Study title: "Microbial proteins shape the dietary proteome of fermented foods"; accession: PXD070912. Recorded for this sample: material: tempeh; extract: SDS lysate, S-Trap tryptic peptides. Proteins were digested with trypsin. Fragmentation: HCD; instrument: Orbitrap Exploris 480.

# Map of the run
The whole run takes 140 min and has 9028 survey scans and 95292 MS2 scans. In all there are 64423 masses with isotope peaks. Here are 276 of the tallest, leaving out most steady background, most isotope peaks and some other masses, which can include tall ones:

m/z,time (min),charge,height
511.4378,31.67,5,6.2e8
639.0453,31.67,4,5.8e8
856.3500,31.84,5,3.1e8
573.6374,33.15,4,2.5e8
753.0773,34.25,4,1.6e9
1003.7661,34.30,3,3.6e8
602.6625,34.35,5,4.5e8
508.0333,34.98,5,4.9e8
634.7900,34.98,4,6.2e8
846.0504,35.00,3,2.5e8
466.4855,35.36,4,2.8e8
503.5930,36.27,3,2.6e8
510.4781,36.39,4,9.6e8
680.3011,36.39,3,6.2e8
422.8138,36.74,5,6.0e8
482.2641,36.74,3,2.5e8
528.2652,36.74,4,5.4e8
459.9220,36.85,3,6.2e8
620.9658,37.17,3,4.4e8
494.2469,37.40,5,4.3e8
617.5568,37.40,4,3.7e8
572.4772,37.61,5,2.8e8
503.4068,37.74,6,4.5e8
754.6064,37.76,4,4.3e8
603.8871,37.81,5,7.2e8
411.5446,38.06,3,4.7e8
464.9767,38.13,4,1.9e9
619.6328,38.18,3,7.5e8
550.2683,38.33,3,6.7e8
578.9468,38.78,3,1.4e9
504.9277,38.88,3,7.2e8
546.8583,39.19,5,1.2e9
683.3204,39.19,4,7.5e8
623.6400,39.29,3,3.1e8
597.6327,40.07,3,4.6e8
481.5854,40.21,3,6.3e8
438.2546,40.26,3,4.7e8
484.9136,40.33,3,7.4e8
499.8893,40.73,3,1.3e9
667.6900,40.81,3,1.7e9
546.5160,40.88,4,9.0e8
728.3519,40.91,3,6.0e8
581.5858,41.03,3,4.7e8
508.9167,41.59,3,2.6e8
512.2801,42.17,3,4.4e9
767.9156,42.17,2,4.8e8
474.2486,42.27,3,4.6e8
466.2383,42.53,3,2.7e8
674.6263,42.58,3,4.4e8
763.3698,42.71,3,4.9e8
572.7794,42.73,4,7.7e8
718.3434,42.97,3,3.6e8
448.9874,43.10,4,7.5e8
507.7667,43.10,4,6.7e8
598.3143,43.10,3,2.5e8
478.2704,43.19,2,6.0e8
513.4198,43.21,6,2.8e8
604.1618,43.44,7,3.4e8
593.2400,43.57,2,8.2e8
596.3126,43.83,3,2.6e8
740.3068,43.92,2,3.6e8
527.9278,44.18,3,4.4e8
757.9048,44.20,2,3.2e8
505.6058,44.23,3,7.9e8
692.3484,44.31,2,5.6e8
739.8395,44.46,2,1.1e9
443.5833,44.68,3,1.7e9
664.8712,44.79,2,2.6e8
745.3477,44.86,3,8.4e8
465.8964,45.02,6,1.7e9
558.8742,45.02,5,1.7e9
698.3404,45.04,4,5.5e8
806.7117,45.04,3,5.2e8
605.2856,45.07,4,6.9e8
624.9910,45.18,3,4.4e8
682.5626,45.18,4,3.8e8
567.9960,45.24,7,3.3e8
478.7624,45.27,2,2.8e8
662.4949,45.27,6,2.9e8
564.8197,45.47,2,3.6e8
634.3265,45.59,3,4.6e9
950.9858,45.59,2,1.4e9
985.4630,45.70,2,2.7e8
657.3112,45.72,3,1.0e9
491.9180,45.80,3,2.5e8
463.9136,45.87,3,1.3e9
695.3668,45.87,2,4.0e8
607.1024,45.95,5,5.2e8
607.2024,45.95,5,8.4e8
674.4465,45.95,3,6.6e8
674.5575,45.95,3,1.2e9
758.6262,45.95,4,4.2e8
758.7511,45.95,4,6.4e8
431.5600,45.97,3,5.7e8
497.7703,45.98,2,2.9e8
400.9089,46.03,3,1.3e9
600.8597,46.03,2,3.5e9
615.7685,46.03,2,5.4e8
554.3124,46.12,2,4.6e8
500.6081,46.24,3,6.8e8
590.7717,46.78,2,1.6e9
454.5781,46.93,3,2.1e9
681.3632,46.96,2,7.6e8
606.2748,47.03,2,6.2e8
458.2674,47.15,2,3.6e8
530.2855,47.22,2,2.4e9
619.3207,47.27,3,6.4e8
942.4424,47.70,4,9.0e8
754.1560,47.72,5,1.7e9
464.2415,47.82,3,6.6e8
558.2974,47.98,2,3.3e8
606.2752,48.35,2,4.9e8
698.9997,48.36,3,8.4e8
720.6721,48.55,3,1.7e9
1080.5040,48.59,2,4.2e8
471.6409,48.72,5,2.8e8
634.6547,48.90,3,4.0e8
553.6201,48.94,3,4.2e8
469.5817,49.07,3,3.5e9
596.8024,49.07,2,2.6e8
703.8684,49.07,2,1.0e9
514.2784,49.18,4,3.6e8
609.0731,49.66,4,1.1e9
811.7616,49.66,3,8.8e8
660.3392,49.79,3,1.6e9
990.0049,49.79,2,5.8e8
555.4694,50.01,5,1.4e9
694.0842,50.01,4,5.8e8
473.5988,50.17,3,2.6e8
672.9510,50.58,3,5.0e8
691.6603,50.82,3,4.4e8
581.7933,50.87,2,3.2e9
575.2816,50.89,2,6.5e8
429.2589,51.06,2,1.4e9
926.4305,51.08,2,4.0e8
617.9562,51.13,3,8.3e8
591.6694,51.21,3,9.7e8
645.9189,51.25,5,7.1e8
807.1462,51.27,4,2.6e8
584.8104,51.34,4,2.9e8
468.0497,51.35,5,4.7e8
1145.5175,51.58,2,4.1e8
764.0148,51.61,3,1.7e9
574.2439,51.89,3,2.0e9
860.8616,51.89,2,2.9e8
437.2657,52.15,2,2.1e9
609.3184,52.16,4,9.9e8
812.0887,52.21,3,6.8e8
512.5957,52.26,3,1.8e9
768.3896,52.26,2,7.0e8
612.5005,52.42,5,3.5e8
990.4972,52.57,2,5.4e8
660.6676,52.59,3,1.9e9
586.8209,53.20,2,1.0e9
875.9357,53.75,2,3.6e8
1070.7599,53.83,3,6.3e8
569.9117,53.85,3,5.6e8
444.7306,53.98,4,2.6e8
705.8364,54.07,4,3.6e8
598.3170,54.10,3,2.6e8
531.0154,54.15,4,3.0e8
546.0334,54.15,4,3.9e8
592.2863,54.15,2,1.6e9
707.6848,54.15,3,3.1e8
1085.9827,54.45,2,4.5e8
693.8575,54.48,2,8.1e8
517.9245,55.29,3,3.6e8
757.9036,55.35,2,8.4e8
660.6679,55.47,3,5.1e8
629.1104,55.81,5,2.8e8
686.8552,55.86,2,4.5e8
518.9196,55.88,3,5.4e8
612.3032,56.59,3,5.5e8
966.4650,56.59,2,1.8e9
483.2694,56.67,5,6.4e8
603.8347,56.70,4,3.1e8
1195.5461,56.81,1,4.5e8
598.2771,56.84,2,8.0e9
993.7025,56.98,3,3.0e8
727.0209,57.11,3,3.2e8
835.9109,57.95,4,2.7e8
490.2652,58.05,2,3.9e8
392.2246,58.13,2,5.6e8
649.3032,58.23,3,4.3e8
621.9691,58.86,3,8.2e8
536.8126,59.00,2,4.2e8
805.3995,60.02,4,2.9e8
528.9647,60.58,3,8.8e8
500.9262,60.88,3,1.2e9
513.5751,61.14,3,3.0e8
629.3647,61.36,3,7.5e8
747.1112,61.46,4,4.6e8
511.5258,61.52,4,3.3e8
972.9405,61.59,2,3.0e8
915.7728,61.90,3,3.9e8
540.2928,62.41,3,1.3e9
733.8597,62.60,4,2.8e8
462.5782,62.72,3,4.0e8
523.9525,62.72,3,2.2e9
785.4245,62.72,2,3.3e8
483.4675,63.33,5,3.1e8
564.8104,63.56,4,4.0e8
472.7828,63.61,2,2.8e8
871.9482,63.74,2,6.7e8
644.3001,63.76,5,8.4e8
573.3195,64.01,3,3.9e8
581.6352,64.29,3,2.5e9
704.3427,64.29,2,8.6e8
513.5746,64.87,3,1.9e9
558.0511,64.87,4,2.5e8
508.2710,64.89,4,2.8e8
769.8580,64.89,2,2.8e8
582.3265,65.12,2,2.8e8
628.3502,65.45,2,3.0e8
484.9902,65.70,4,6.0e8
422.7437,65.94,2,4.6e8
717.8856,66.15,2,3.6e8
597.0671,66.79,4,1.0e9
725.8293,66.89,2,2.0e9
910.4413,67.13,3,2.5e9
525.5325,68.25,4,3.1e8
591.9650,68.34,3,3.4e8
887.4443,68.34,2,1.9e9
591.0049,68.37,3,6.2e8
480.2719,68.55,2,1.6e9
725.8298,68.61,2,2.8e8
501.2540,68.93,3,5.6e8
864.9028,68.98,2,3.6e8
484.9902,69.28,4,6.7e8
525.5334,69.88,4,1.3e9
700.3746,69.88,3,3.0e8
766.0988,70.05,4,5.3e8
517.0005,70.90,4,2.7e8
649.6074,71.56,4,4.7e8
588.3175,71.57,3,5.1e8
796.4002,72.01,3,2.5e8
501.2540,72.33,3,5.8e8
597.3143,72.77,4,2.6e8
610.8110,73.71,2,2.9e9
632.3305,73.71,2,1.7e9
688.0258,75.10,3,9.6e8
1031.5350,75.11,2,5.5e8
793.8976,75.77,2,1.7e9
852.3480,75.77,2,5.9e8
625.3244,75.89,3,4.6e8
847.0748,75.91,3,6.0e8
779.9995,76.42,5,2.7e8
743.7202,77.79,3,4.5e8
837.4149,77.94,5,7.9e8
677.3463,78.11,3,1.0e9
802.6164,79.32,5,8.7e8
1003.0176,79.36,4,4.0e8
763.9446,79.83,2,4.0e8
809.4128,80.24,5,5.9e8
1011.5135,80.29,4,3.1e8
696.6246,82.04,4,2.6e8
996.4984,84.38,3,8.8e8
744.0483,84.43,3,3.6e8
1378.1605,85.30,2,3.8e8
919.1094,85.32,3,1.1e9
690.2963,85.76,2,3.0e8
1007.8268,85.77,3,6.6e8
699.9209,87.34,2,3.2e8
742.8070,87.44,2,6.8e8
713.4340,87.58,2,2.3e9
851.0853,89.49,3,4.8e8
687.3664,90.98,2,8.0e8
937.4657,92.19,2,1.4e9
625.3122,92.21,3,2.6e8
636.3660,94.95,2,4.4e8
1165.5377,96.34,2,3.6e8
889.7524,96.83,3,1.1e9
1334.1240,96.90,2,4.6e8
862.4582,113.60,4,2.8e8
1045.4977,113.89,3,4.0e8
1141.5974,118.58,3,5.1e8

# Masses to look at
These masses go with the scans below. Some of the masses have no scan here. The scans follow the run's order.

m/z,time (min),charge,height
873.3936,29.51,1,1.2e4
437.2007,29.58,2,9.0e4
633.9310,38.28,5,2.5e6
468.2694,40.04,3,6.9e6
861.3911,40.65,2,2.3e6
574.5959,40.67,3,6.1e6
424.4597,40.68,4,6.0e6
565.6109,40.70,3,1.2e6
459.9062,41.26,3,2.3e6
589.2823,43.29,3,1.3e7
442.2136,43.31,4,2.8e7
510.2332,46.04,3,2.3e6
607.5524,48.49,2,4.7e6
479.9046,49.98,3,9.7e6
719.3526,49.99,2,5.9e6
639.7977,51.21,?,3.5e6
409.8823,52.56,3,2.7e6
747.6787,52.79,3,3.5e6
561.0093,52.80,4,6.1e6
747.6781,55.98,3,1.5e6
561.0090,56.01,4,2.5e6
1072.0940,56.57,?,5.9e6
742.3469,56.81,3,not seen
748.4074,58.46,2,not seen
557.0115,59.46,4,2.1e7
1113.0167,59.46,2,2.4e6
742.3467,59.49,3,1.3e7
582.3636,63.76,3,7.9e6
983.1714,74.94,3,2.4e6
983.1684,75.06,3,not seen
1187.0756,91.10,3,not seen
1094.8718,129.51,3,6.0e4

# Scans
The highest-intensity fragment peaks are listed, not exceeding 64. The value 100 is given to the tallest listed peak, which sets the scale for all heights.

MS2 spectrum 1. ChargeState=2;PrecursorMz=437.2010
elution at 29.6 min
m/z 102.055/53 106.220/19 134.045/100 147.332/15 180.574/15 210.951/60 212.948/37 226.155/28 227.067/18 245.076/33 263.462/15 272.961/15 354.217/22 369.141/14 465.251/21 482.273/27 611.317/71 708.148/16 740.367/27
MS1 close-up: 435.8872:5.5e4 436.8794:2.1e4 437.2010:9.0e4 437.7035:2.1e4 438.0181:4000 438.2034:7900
Ranked matches:
1. KPQQEED | 98%
Ions assigned: y1 = 134.045; b2 = 226.155; b3 = 354.217; b4 = 482.273; b5 = 611.317; b6 = 740.367; y2-H2O = 245.076; b4-NH3 = 465.251; Imm-E = 102.055

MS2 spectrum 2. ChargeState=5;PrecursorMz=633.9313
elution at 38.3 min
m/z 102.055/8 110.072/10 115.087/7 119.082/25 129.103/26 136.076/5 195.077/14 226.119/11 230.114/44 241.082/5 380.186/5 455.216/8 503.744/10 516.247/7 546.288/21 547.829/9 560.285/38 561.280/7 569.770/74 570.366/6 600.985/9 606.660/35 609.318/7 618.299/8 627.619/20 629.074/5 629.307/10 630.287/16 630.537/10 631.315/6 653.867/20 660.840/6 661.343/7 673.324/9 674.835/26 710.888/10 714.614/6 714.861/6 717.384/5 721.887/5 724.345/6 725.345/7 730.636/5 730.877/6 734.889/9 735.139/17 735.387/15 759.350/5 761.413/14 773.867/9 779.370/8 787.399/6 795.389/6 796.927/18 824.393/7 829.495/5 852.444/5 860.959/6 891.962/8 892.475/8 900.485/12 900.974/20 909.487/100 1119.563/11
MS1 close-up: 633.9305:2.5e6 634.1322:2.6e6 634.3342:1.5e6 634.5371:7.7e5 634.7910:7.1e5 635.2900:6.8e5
Ranked matches: unidentified

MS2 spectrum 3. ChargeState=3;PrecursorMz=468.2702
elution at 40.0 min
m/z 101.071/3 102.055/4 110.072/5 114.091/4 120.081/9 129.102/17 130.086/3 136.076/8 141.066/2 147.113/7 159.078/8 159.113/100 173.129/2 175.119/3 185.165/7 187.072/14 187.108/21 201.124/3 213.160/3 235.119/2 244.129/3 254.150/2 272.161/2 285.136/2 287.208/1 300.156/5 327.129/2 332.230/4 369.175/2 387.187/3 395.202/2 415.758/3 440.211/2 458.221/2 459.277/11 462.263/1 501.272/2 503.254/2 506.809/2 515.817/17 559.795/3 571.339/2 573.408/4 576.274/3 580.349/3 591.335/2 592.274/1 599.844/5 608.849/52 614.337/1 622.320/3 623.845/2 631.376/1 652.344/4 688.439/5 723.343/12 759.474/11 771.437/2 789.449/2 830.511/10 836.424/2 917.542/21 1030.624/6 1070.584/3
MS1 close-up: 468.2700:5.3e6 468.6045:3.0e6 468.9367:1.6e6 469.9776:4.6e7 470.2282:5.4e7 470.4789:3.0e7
Ranked matches:
1. SVGELSAADLKGKK | 99%
Ions assigned: y1 = 147.113; y3 = 332.230; y5 = 573.408; y5++ = 287.208; y6 = 688.439; y7 = 759.474; y8 = 830.511; y8++ = 415.758; y9 = 917.542; y9++ = 459.277; y10 = 1030.624; y10++ = 515.817; y12++ = 608.849; b2 = 187.108; b3 = 244.129; y1-H2O = 129.102; y1-NH3 = 130.086; y10-H2O++ = 506.809; y11-H2O++ = 571.339; y12-H2O++ = 599.844; a2 = 159.113; p-H2O+++ = 462.263; internal SA-H2O = 141.066; internal SA = 159.078; internal LS-CO = 173.129; internal GE = 187.072; internal LS = 201.124; internal LSA-H2O = 254.150; internal LSA = 272.161; internal GEL = 300.156; internal GELS = 387.187; Imm-E = 102.055

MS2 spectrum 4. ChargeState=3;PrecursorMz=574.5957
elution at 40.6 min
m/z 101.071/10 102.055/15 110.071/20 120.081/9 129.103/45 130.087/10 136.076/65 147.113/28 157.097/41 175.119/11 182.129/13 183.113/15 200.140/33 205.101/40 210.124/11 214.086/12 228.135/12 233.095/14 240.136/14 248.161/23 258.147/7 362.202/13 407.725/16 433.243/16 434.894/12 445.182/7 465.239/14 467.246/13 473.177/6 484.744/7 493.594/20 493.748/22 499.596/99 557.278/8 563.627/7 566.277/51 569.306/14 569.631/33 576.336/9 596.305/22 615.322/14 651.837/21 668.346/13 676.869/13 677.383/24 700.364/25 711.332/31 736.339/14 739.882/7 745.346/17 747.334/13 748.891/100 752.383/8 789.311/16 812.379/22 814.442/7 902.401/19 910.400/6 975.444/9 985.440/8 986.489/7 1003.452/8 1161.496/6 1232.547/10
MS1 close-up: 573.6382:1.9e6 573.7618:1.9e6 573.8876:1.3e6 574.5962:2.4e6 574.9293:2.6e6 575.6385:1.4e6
Ranked matches:
1. TMEKAGEYTDYASQK | 99%
Ions assigned: y1 = 147.113; y3 = 362.202; y4 = 433.243; y5 = 596.305; y6 = 711.332; y7 = 812.379; y8 = 975.444; y11 = 1232.547; y13++ = 745.346; b2 = 233.095; b7 = 747.334; b8 = 910.400; y1-H2O = 129.103; y1-NH3 = 130.087; y2-NH3 = 258.147; y13-H2O++ = 736.339; a2 = 205.101; Imm-Q = 101.071; Imm-E = 102.055; Imm-Y = 136.076

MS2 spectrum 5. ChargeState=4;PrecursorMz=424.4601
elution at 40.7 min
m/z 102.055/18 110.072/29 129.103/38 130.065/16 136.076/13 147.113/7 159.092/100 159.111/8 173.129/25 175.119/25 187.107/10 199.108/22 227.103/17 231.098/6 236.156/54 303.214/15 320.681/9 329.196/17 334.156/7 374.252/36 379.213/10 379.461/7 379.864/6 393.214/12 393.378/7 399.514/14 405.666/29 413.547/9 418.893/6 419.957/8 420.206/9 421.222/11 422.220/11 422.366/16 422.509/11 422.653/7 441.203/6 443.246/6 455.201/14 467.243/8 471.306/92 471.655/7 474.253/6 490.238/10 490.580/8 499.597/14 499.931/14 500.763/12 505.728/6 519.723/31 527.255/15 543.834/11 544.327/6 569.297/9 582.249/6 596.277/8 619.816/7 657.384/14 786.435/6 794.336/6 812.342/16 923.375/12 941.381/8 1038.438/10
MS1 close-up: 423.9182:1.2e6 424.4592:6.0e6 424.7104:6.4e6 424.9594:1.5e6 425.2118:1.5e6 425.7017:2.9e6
Ranked matches:
1. PETETHDVEWPAKR | 99%
Ions assigned: y1 = 175.119; y2 = 303.214; y3 = 374.252; y4 = 471.306; y4++ = 236.156; y5 = 657.384; y5++ = 329.196; y6 = 786.435; y7++ = 443.246; y8++ = 500.763; y9++ = 569.297; y9+++ = 379.864; y10++ = 619.816; y10+++ = 413.547; y12+++ = 490.238; b2 = 227.103; b7++ = 405.666; b8++ = 455.201; b9 = 1038.438; b9++ = 519.723; y5-NH3++ = 320.681; a2 = 199.108; p-H2O++++ = 419.957; p-NH3++++ = 420.206; internal ET = 231.098; Imm-E = 102.055; Imm-H = 110.072; Imm-W = 159.092

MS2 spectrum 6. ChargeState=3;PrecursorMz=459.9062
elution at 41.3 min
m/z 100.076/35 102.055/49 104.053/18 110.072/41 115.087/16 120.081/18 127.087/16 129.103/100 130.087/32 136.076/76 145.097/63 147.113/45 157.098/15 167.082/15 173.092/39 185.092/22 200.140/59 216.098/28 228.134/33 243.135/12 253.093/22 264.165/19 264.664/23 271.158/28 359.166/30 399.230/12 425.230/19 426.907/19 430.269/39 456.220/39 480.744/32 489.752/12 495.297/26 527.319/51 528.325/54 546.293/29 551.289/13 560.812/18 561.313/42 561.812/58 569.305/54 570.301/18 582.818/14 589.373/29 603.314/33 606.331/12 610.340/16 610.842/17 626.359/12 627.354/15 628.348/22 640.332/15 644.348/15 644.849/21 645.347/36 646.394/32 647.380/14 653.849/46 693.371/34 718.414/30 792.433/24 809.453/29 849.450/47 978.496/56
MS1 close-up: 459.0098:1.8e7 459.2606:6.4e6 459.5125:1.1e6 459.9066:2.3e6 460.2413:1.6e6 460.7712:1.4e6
Ranked matches:
1. ATNLEMESNLKK | 99%
Ions assigned: y1 = 147.113; y5 = 589.373; y6 = 718.414; y7 = 849.450; y7++ = 425.230; y8 = 978.496; y8++ = 489.752; y9++ = 546.293; y10++ = 603.314; b2 = 173.092; y1-H2O = 129.103; y1-NH3 = 130.087; y8-H2O++ = 480.744; a2 = 145.097; Imm-E = 102.055; Imm-M = 104.053
Probable co-eluting peptide: SRDPIYSNKLGK (3+), giving b3 = 359.166; b4 = 456.220; b5 = 569.305; y6 = 646.394; y7 = 809.453

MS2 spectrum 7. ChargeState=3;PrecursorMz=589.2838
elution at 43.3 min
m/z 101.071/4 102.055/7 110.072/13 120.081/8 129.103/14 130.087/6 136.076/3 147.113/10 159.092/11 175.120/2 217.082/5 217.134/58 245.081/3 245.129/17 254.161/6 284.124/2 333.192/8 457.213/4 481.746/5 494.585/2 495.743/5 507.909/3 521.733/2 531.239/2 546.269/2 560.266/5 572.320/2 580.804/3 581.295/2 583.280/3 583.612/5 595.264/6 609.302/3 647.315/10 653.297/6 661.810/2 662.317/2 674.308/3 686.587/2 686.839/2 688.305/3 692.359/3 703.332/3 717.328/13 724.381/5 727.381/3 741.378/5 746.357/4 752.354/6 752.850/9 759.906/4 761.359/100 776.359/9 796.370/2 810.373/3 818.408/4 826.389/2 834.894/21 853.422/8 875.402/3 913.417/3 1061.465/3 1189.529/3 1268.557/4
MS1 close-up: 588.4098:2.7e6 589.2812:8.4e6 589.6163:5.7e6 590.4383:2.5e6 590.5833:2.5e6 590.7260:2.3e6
Ranked matches:
1. PFPRPEEHEGEQWK | 99%
Ions assigned: y1 = 147.113; y2 = 333.192; y5 = 647.315; y6 = 776.359; y7 = 913.417; y7++ = 457.213; y8++ = 521.733; y10 = 1268.557; y12++ = 761.359; y12+++ = 507.909; y13++ = 834.894; b2 = 245.129; b6 = 724.381; b7 = 853.422; b8++ = 495.743; b9++ = 560.266; b11++ = 653.297; b12++ = 717.328; b13++ = 810.373; y1-H2O = 129.103; y1-NH3 = 130.087; y12-H2O++ = 752.354; y12-NH3++ = 752.850; a2 = 217.134; p-H2O+++ = 583.280; p-NH3+++ = 583.612; internal PR = 254.161; internal PRPEE = 609.302; internal PRPEEH = 746.357; Imm-Q = 101.071; Imm-E = 102.055; Imm-H = 110.072; Imm-F = 120.081; Imm-W = 159.092

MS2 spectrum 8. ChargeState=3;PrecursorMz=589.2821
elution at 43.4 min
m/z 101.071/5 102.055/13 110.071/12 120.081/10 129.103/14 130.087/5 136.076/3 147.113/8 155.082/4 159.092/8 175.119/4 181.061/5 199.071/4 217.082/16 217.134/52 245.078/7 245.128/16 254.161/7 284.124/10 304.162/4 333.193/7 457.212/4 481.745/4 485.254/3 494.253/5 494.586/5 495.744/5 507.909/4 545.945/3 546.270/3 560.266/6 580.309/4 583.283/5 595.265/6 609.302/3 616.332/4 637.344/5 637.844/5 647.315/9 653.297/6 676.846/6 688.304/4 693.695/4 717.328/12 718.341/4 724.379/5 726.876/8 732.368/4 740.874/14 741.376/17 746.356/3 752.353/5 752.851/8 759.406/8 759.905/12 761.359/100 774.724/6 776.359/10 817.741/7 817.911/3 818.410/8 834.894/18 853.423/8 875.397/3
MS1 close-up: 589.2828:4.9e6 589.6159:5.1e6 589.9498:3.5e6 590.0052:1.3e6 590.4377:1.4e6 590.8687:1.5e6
The same precursor as scan 7 and at about the same time. Recurring here: that scan's y1, y2, y5, y6, y7++, y12++, y12+++ and y13++.
Ranked matches:
1. PFPRPEEHEGEQWK | 99%
Ions assigned: y1 = 147.113; y2 = 333.193; y5 = 647.315; y6 = 776.359; y7++ = 457.212; y12++ = 761.359; y12+++ = 507.909; y13++ = 834.894; b2 = 245.128; b6 = 724.379; b7 = 853.423; b8++ = 495.744; b9++ = 560.266; b11++ = 653.297; b12++ = 717.328; y1-H2O = 129.103; y1-NH3 = 130.087; y12-H2O++ = 752.353; y12-NH3++ = 752.851; a2 = 217.134; p-H2O+++ = 583.283; internal PR = 254.161; internal PRPEE = 609.302; internal PRPEEH = 746.356; Imm-Q = 101.071; Imm-E = 102.055; Imm-H = 110.071; Imm-F = 120.081; Imm-W = 159.092

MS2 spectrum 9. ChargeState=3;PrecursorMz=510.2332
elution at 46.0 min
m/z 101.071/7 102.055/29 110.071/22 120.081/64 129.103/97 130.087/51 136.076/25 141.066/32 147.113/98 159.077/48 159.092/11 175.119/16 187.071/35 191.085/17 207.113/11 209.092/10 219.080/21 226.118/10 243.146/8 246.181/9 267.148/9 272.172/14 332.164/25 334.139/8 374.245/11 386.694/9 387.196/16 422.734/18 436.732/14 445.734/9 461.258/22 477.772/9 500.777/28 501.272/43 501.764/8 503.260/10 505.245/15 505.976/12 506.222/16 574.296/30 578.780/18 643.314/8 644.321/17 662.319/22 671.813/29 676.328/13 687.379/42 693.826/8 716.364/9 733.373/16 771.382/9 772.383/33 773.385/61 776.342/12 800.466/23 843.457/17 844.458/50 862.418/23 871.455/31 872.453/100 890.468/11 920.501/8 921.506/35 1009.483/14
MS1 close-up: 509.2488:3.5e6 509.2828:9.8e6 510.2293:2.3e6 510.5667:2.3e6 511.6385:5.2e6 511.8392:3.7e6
Ranked matches:
1. GEGEFFEAEKEEK | 99%
Ions assigned: y1 = 147.113; y4++ = 267.148; y6 = 733.373; y7 = 862.418; y8 = 1009.483; y8++ = 505.245; y9++ = 578.780; y11++ = 671.813; b2 = 187.071; y1-H2O = 129.103; y1-NH3 = 130.087; y5-H2O = 644.321; a2 = 159.077; internal GEF = 334.139; Imm-E = 102.055; Imm-F = 120.081

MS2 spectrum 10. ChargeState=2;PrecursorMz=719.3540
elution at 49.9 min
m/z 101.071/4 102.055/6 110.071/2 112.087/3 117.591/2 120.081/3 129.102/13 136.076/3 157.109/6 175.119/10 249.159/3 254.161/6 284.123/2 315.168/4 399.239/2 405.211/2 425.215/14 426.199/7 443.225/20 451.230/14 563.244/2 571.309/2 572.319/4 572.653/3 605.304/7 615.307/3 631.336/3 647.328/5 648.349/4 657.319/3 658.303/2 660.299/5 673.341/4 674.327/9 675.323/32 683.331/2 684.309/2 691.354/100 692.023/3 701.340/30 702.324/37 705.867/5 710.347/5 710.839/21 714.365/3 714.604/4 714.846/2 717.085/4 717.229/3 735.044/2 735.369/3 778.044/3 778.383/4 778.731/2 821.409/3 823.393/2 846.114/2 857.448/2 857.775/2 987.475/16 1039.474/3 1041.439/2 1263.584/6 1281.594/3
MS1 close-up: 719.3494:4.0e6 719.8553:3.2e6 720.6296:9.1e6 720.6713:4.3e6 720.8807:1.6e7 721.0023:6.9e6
Ranked matches:
1. RLESEISGDFER | 80%
2. RLESELSGDFER | 10%
I/L variants: identical fragment masses.
Ions assigned, assuming the first: y1 = 175.119; y3 = 451.230; y7 = 823.393; y9 = 1039.474; y11 = 1281.594; b3 = 399.239; b5 = 615.307; b9 = 987.475; b11 = 1263.584; y1-H2O = 157.109; p-H2O++ = 710.347; p-NH3++ = 710.839; Imm-E = 102.055; Imm-R-NH3 = 112.087; Imm-F = 120.081

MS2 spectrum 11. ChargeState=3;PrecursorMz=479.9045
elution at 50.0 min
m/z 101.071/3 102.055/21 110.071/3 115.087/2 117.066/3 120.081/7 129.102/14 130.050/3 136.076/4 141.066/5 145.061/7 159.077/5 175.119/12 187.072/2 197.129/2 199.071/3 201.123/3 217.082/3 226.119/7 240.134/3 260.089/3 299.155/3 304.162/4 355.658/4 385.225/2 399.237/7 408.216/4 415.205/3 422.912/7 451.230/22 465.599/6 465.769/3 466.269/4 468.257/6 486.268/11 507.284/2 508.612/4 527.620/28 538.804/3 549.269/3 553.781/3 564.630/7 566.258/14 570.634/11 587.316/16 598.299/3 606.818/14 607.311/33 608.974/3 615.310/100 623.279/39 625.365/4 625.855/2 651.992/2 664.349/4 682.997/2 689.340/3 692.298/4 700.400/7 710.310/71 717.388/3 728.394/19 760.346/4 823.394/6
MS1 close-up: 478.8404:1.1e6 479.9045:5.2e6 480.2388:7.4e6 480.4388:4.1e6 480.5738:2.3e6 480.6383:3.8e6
Ranked matches:
1. RLESEISGDFER | 90%
2. RLESELSGDFER | 10%
I/L variants: identical fragment masses.
Ions assigned, assuming the first: y1 = 175.119; y2 = 304.162; y3 = 451.230; y3++ = 226.119; y4 = 566.258; y5 = 623.279; y6 = 710.310; y6++ = 355.658; y7 = 823.394; b3 = 399.237; b4 = 486.268; b5 = 615.310; b6 = 728.394; b7++ = 408.216; y6-H2O = 692.298; b4-H2O = 468.257; b5-H2O++ = 299.155; a5 = 587.316; a6 = 700.400; internal SG-CO = 117.066; internal SG = 145.061; internal ES-H2O = 199.071; internal IS = 201.123; internal ES = 217.082; internal SGD = 260.089; Imm-E = 102.055; Imm-F = 120.081

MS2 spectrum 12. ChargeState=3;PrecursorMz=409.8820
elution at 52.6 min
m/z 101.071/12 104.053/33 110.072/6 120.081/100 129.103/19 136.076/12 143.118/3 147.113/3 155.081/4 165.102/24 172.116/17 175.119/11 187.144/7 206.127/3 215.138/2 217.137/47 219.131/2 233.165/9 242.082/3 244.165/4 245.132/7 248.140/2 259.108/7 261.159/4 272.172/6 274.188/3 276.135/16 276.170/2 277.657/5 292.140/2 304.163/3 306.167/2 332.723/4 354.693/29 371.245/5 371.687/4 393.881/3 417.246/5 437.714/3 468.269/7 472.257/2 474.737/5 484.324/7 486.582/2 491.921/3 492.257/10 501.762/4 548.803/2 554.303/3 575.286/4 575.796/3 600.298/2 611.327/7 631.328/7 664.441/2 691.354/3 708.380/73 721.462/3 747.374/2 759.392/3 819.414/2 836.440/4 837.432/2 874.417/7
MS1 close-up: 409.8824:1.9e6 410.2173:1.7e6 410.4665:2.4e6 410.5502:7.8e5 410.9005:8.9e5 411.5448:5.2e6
Ranked matches:
1. MLFQPGHIER | 99%
Ions assigned: y1 = 175.119; y2 = 304.163; y3 = 417.246; y4 = 554.303; y4++ = 277.657; y5 = 611.327; y5++ = 306.167; y6 = 708.380; y6++ = 354.693; y7 = 836.440; y8++ = 492.257; y9++ = 548.803; b2 = 245.132; y6-NH3 = 691.354; y7-NH3 = 819.414; a2 = 217.137; internal PG = 155.081; internal LF-CO = 233.165; internal FQ-CO = 248.140; internal LF = 261.159; internal FQ = 276.135; internal PGH = 292.140; Imm-Q = 101.071; Imm-M = 104.053; Imm-H = 110.072; Imm-F = 120.081

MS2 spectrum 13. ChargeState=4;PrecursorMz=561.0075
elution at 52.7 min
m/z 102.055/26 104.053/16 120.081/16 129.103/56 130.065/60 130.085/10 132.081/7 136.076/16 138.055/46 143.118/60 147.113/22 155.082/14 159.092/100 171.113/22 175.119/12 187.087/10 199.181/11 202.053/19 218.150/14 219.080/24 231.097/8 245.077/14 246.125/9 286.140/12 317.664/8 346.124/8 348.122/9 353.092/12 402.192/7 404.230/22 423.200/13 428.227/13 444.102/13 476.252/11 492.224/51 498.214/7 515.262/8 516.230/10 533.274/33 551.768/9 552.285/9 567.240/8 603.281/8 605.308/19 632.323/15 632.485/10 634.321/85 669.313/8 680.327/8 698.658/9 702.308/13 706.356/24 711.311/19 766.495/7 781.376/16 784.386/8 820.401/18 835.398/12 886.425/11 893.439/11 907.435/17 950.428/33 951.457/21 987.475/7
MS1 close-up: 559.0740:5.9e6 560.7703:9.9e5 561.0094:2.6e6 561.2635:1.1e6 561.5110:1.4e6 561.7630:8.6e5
Ranked matches:
1. AM(ox)ETGKDGKEAAESWTEWAK | 99%
Ions assigned: y1 = 147.113; y2 = 218.150; y3 = 404.230; y4 = 533.274; y5 = 634.321; y5++ = 317.664; y6 = 820.401; y7 = 907.435; b2 = 219.080; b3 = 348.122; b12++ = 603.281; b14++ = 711.311; y1-H2O = 129.103; y1-NH3 = 130.085; y4-H2O = 515.262; y6-NH3++ = 402.192; b2-CH4SO = 155.082; b14-H2O++ = 702.308; Imm-E = 102.055; Imm-M = 104.053; Imm-W = 159.092

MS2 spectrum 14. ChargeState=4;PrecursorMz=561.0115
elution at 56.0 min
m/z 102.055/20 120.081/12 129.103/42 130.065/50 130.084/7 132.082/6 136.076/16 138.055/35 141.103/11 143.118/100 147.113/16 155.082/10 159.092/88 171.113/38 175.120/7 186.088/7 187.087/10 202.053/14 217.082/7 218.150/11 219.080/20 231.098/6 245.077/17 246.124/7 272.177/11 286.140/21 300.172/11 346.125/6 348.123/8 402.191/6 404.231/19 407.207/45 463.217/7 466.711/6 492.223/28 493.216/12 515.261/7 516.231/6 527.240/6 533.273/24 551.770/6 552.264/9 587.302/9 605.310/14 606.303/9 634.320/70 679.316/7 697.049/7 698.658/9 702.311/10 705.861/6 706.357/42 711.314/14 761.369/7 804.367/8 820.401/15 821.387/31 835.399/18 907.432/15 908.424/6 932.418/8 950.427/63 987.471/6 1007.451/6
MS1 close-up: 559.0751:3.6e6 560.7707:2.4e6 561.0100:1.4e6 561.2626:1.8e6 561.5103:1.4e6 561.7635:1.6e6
Same precursor as scan 13, but 3 min later. Shared peaks include that scan's b14++, y1, y2, y3, y4, y5, y6 and y7.
Ranked matches:
1. AM(ox)ETGKDGKEAAESWTEWAK | 90%
Ions assigned: y1 = 147.113; y2 = 218.150; y3 = 404.231; y4 = 533.273; y5 = 634.320; y6 = 820.401; y7 = 907.432; b2 = 219.080; b3 = 348.123; b14++ = 711.314; y1-H2O = 129.103; y1-NH3 = 130.084; y4-H2O = 515.261; y6-NH3++ = 402.191; b2-CH4SO = 155.082; b14-H2O++ = 702.311; Imm-E = 102.055; Imm-W = 159.092

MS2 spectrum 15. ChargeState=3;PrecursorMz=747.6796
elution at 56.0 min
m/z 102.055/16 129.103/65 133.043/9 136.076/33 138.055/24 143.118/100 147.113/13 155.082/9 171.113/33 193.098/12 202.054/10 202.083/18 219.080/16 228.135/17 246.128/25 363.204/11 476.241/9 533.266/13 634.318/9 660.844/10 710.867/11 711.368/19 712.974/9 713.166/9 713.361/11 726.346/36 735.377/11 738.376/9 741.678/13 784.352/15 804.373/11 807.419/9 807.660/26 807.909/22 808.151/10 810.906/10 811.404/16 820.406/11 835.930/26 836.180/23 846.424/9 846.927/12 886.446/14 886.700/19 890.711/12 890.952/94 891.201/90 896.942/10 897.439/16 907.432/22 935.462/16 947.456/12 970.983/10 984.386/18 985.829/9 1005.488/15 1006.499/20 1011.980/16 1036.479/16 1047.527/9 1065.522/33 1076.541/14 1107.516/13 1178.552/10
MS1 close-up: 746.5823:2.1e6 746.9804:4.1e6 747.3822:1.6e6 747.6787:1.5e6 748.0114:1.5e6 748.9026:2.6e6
The same neutral mass as scan 14, at another charge and at about the same time. Shared peaks include that scan's b2, y1, y4, y5, y6 and y7.
Ranked matches:
1. AM(ox)ETGKDGKEAAESWTEWAK | 90%
Ions assigned: y1 = 147.113; y4 = 533.266; y5 = 634.318; y6 = 820.406; y7 = 907.432; y8 = 1036.479; y9 = 1107.516; y10 = 1178.552; y14++ = 804.373; y16++ = 896.942; y17++ = 947.456; y18++ = 1011.980; b2 = 219.080; y1-H2O = 129.103; b2-CH4SO = 155.082; p-CH4SO+++ = 726.346; p-H2O+++ = 741.678; Imm-E = 102.055; y16++ isotope = 897.439

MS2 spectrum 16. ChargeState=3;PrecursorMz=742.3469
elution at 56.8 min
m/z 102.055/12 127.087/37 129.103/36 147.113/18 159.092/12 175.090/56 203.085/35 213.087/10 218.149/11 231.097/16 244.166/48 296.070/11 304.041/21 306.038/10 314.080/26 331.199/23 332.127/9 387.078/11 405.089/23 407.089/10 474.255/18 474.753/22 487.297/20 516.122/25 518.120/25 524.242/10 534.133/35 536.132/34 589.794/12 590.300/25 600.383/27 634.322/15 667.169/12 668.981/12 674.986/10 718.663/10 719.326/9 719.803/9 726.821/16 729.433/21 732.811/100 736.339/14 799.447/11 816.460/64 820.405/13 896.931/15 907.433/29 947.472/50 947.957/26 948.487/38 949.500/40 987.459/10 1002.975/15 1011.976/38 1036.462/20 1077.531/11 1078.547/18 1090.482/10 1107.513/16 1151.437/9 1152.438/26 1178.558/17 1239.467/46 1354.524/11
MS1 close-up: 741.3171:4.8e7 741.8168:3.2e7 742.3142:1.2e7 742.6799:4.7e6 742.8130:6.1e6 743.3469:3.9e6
Against scan 13, the neutral mass is about 15.98 Da lighter. Recurring here: scan 13's y1, y2, y5, y6 and y7.
Ranked matches:
1. AMETGKDGKEAAESWTEWAK | 99%
Ions assigned: y1 = 147.113; y2 = 218.149; y5 = 634.322; y6 = 820.405; y7 = 907.433; y8 = 1036.462; y9 = 1107.513; y10 = 1178.558; y16++ = 896.931; y18++ = 1011.976; y18+++ = 674.986; y19+++ = 718.663; b2 = 203.085; b3 = 332.127; b10++ = 524.242; y1-H2O = 129.103; y9-NH3 = 1090.482; y18-H2O++ = 1002.975; a2 = 175.090; p-H2O+++ = 736.339; Imm-E = 102.055; Imm-W = 159.092

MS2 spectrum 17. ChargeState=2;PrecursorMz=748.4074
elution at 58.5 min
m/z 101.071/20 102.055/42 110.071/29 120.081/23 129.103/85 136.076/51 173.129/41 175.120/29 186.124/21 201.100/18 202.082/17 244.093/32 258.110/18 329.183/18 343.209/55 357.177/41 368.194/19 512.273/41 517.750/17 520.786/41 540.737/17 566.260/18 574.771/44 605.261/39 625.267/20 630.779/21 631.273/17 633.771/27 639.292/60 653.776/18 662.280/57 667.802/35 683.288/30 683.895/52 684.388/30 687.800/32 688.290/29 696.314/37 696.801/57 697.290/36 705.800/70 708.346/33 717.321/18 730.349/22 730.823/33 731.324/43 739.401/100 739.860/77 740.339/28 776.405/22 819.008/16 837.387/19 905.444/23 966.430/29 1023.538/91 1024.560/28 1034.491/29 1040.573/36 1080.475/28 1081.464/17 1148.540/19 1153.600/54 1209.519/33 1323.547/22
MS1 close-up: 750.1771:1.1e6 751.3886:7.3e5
Ranked matches:
1. EAGVVPPARFEAPR | 99%
Ions assigned: y1 = 175.120; y3 = 343.209; y9 = 1040.573; y9++ = 520.786; y13++ = 683.895; b3 = 258.110; b4 = 357.177; b10 = 1024.560; b11 = 1153.600; y9-NH3 = 1023.538; y9-NH3++ = 512.273; a1 = 102.055; a4 = 329.183; p-H2O++ = 739.401; Imm-F = 120.081

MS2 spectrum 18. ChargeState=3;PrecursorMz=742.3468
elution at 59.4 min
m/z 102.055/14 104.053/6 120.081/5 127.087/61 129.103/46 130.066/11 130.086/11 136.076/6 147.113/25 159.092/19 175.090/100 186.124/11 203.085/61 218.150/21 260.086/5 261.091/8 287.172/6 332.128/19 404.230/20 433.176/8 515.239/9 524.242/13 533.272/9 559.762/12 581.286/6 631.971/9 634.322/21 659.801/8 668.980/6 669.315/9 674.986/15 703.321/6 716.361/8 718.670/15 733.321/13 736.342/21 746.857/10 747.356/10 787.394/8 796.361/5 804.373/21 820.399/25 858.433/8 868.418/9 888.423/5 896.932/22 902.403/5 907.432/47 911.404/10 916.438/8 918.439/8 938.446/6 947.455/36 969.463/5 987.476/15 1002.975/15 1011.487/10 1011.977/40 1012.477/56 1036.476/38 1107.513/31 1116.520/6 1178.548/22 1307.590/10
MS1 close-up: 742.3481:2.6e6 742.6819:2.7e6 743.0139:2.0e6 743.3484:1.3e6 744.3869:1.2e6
The same precursor as scan 16, but 3 min later. Recurring here: scan 16's y7, y8, y9, y10, y16++, y18++, y18+++ and y19+++.
Ranked matches:
1. AMETGKDGKEAAESWTEWAK | 99%
Ions assigned: y1 = 147.113; y2 = 218.150; y3 = 404.230; y4 = 533.272; y5 = 634.322; y6 = 820.399; y7 = 907.432; y8 = 1036.476; y9 = 1107.513; y10 = 1178.548; y11 = 1307.590; y13++ = 746.857; y14++ = 804.373; y15++ = 868.418; y16++ = 896.932; y17++ = 947.455; y17+++ = 631.971; y18++ = 1011.977; y18+++ = 674.986; y19+++ = 718.670; b2 = 203.085; b3 = 332.128; b4 = 433.176; b7 = 733.321; b9 = 918.439; b10++ = 524.242; b11++ = 559.762; b13++ = 659.801; b14++ = 703.321; b15++ = 796.361; b17++ = 911.404; y1-H2O = 129.103; y1-NH3 = 130.086; y16-NH3++ = 888.423; y17-H2O++ = 938.446; y18-H2O++ = 1002.975; b10-H2O++ = 515.239; b17-H2O++ = 902.403; a2 = 175.090; p-H2O+++ = 736.342; internal GK = 186.124; internal ME = 261.091; internal TGK = 287.172; Imm-E = 102.055; Imm-M = 104.053; Imm-W = 159.092; y13++ isotope = 747.356; y18++ isotope = 1012.477

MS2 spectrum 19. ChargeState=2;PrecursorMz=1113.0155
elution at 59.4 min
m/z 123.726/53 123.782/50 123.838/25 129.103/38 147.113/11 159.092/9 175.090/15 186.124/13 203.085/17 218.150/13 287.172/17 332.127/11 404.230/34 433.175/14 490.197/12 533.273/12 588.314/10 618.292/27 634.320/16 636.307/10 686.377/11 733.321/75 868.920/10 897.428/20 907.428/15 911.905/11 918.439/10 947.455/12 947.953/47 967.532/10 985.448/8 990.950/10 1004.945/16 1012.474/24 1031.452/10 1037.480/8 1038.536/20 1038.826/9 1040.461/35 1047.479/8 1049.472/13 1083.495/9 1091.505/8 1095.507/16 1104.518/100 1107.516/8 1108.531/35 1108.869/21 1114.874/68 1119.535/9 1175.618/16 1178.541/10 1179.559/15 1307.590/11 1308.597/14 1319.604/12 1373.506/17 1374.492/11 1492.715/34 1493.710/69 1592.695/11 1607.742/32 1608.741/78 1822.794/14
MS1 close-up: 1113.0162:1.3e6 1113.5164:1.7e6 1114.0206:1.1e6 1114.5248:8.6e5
The same neutral mass as scan 18, in a different charge state and at about the same time. The peaks in common include that scan's y3, y4, y5, y7, y9, y10, y11 and y17++.
Ranked matches:
1. AMETGKDGKEAAESWTEWAK | 99%
Ions assigned: y1 = 147.113; y2 = 218.150; y3 = 404.230; y4 = 533.273; y5 = 634.320; y7 = 907.428; y9 = 1107.516; y10 = 1178.541; y11 = 1307.590; y13 = 1492.715; y14 = 1607.742; y17++ = 947.455; b2 = 203.085; b3 = 332.127; b4 = 433.175; b5 = 490.197; b6 = 618.292; b7 = 733.321; b9 = 918.439; b10 = 1047.479; y1-H2O = 129.103; b19-NH3++ = 1031.452; a2 = 175.090; internal TGK = 287.172; Imm-W = 159.092; y11 isotope = 1308.597

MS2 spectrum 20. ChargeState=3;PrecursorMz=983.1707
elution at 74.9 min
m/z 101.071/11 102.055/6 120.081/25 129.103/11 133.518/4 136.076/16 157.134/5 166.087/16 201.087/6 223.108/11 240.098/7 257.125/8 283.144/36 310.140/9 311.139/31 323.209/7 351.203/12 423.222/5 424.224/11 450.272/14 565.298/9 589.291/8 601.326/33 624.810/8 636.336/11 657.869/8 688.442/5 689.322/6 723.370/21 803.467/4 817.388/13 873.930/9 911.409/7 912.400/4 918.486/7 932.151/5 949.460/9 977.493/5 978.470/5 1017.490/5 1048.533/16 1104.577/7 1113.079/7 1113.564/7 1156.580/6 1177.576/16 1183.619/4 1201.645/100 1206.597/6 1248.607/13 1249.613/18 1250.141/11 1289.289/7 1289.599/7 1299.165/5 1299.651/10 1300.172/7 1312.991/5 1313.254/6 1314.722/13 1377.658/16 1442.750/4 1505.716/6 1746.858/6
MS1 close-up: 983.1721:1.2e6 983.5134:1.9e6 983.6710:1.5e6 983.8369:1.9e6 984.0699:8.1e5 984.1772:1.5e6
Ranked matches:
1. PGPVVDASPEVEAEQQLPSVDDATQLKK | 99%
Ions assigned: y6 = 688.442; y7 = 803.467; y8 = 918.486; y11 = 1201.645; y11++ = 601.326; y12 = 1314.722; y12++ = 657.869; y20++ = 1113.079; y21++ = 1156.580; y23++ = 1249.613; y24++ = 1299.165; b4 = 351.203; b5 = 450.272; b6 = 565.298; b7 = 636.336; b8 = 723.370; b10 = 949.460; b11 = 1048.533; b12 = 1177.576; b13 = 1248.607; b14 = 1377.658; b15 = 1505.716; b17 = 1746.858; y1-H2O = 129.103; y11-H2O = 1183.619; a4 = 323.209; p-NH3+++ = 977.493; internal EA = 201.087; internal QQ = 257.125; Imm-Q = 101.071; Imm-E = 102.055

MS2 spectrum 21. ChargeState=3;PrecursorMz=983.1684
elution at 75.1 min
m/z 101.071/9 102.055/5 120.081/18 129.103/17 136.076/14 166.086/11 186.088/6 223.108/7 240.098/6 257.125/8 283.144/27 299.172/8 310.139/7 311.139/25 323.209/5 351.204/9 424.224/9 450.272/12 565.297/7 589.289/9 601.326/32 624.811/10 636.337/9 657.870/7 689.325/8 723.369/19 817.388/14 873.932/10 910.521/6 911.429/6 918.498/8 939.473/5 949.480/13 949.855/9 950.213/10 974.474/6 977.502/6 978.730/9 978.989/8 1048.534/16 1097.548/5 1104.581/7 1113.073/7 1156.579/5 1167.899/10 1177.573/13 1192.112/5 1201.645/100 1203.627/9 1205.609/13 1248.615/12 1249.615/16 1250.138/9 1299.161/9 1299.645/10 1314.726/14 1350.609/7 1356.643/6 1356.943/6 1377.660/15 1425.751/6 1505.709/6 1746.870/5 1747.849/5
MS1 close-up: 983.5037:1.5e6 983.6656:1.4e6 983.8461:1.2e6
The same precursor as scan 20 and at about the same time. The peaks in common include that scan's y11, y11++, y12, y12++, y20++, y21++, y23++ and y24++.
Ranked matches:
1. PGPVVDASPEVEAEQQLPSVDDATQLKK | 99%
Ions assigned: y8 = 918.498; y10 = 1104.581; y11 = 1201.645; y11++ = 601.326; y12 = 1314.726; y12++ = 657.870; y20++ = 1113.073; y21++ = 1156.579; y22++ = 1192.112; y23++ = 1249.615; y24++ = 1299.161; b4 = 351.204; b5 = 450.272; b6 = 565.297; b7 = 636.337; b8 = 723.369; b10 = 949.480; b11 = 1048.534; b12 = 1177.573; b13 = 1248.615; b14 = 1377.660; b15 = 1505.709; b17 = 1746.870; y1-H2O = 129.103; y13-NH3 = 1425.751; a4 = 323.209; p-NH3+++ = 977.502; internal QQ = 257.125; Imm-Q = 101.071; Imm-E = 102.055

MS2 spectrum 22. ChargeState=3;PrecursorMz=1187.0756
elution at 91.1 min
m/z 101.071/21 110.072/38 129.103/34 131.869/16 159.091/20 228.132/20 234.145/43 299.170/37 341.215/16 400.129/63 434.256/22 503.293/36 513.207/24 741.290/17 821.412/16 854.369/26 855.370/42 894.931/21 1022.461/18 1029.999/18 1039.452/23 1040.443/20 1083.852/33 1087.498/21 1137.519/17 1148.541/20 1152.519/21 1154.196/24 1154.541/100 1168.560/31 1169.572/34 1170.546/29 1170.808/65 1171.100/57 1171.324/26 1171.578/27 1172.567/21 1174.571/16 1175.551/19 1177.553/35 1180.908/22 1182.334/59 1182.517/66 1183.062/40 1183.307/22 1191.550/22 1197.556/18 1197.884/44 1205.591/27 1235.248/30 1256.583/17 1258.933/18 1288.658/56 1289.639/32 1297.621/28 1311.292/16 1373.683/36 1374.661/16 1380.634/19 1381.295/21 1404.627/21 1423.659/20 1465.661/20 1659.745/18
Ranked matches: no peptide assigned

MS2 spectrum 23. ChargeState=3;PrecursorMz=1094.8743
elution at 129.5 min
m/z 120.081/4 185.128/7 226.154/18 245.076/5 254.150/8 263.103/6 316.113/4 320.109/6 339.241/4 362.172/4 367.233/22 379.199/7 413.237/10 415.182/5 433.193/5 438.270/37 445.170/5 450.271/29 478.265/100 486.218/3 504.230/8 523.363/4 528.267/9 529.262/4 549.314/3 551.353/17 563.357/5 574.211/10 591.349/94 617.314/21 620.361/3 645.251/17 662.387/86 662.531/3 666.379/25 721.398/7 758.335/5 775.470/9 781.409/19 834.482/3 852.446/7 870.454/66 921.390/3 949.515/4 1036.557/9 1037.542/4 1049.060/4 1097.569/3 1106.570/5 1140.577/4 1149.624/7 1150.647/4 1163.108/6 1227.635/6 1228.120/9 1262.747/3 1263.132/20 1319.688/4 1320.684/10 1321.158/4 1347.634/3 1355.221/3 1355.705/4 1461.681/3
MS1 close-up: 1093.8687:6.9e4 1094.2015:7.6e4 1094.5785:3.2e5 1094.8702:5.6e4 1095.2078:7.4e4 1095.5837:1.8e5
Ranked matches:
1. (pyro)-QAFDEAIAELDTLGEESYKDSTLIMQLLR | 90%
Ions assigned: y18++ = 1049.060; y19++ = 1106.570; y20++ = 1163.108; y21++ = 1227.635; y22++ = 1263.132; y23++ = 1319.688; y24++ = 1355.221; b4 = 445.170; b5 = 574.211; b6 = 645.251; b7 = 758.335; y19-H2O++ = 1097.569; Imm-F = 120.081

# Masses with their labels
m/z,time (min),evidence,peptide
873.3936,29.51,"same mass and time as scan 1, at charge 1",KPQQEED
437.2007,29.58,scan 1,KPQQEED
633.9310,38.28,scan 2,unassigned
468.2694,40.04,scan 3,SVGELSAADLKGKK
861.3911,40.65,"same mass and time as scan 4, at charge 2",TMEKAGEYTDYASQK
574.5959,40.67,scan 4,TMEKAGEYTDYASQK
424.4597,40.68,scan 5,PETETHDVEWPAKR
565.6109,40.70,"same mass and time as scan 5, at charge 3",PETETHDVEWPAKR
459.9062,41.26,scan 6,ATNLEMESNLKK
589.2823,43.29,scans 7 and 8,PFPRPEEHEGEQWK
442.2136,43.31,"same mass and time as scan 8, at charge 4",PFPRPEEHEGEQWK
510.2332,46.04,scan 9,GEGEFFEAEKEEK
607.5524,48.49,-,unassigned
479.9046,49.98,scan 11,RLESEISGDFER
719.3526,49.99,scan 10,RLESEISGDFER (I or L uncertain)
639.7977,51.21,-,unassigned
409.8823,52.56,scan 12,MLFQPGHIER
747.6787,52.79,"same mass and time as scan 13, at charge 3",AM(ox)ETGKDGKEAAESWTEWAK
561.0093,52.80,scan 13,AM(ox)ETGKDGKEAAESWTEWAK
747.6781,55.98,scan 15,AM(ox)ETGKDGKEAAESWTEWAK
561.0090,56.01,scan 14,AM(ox)ETGKDGKEAAESWTEWAK
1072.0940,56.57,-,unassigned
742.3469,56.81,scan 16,AMETGKDGKEAAESWTEWAK
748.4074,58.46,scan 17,EAGVVPPARFEAPR
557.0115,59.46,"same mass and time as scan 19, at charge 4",AMETGKDGKEAAESWTEWAK
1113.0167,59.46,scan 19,AMETGKDGKEAAESWTEWAK
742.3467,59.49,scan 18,AMETGKDGKEAAESWTEWAK
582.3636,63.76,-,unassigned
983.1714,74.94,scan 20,PGPVVDASPEVEAEQQLPSVDDATQLKK
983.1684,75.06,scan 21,PGPVVDASPEVEAEQQLPSVDDATQLKK
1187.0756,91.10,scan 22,unassigned
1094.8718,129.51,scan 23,(pyro)-QAFDEAIAELDTLGEESYKDSTLIMQLLR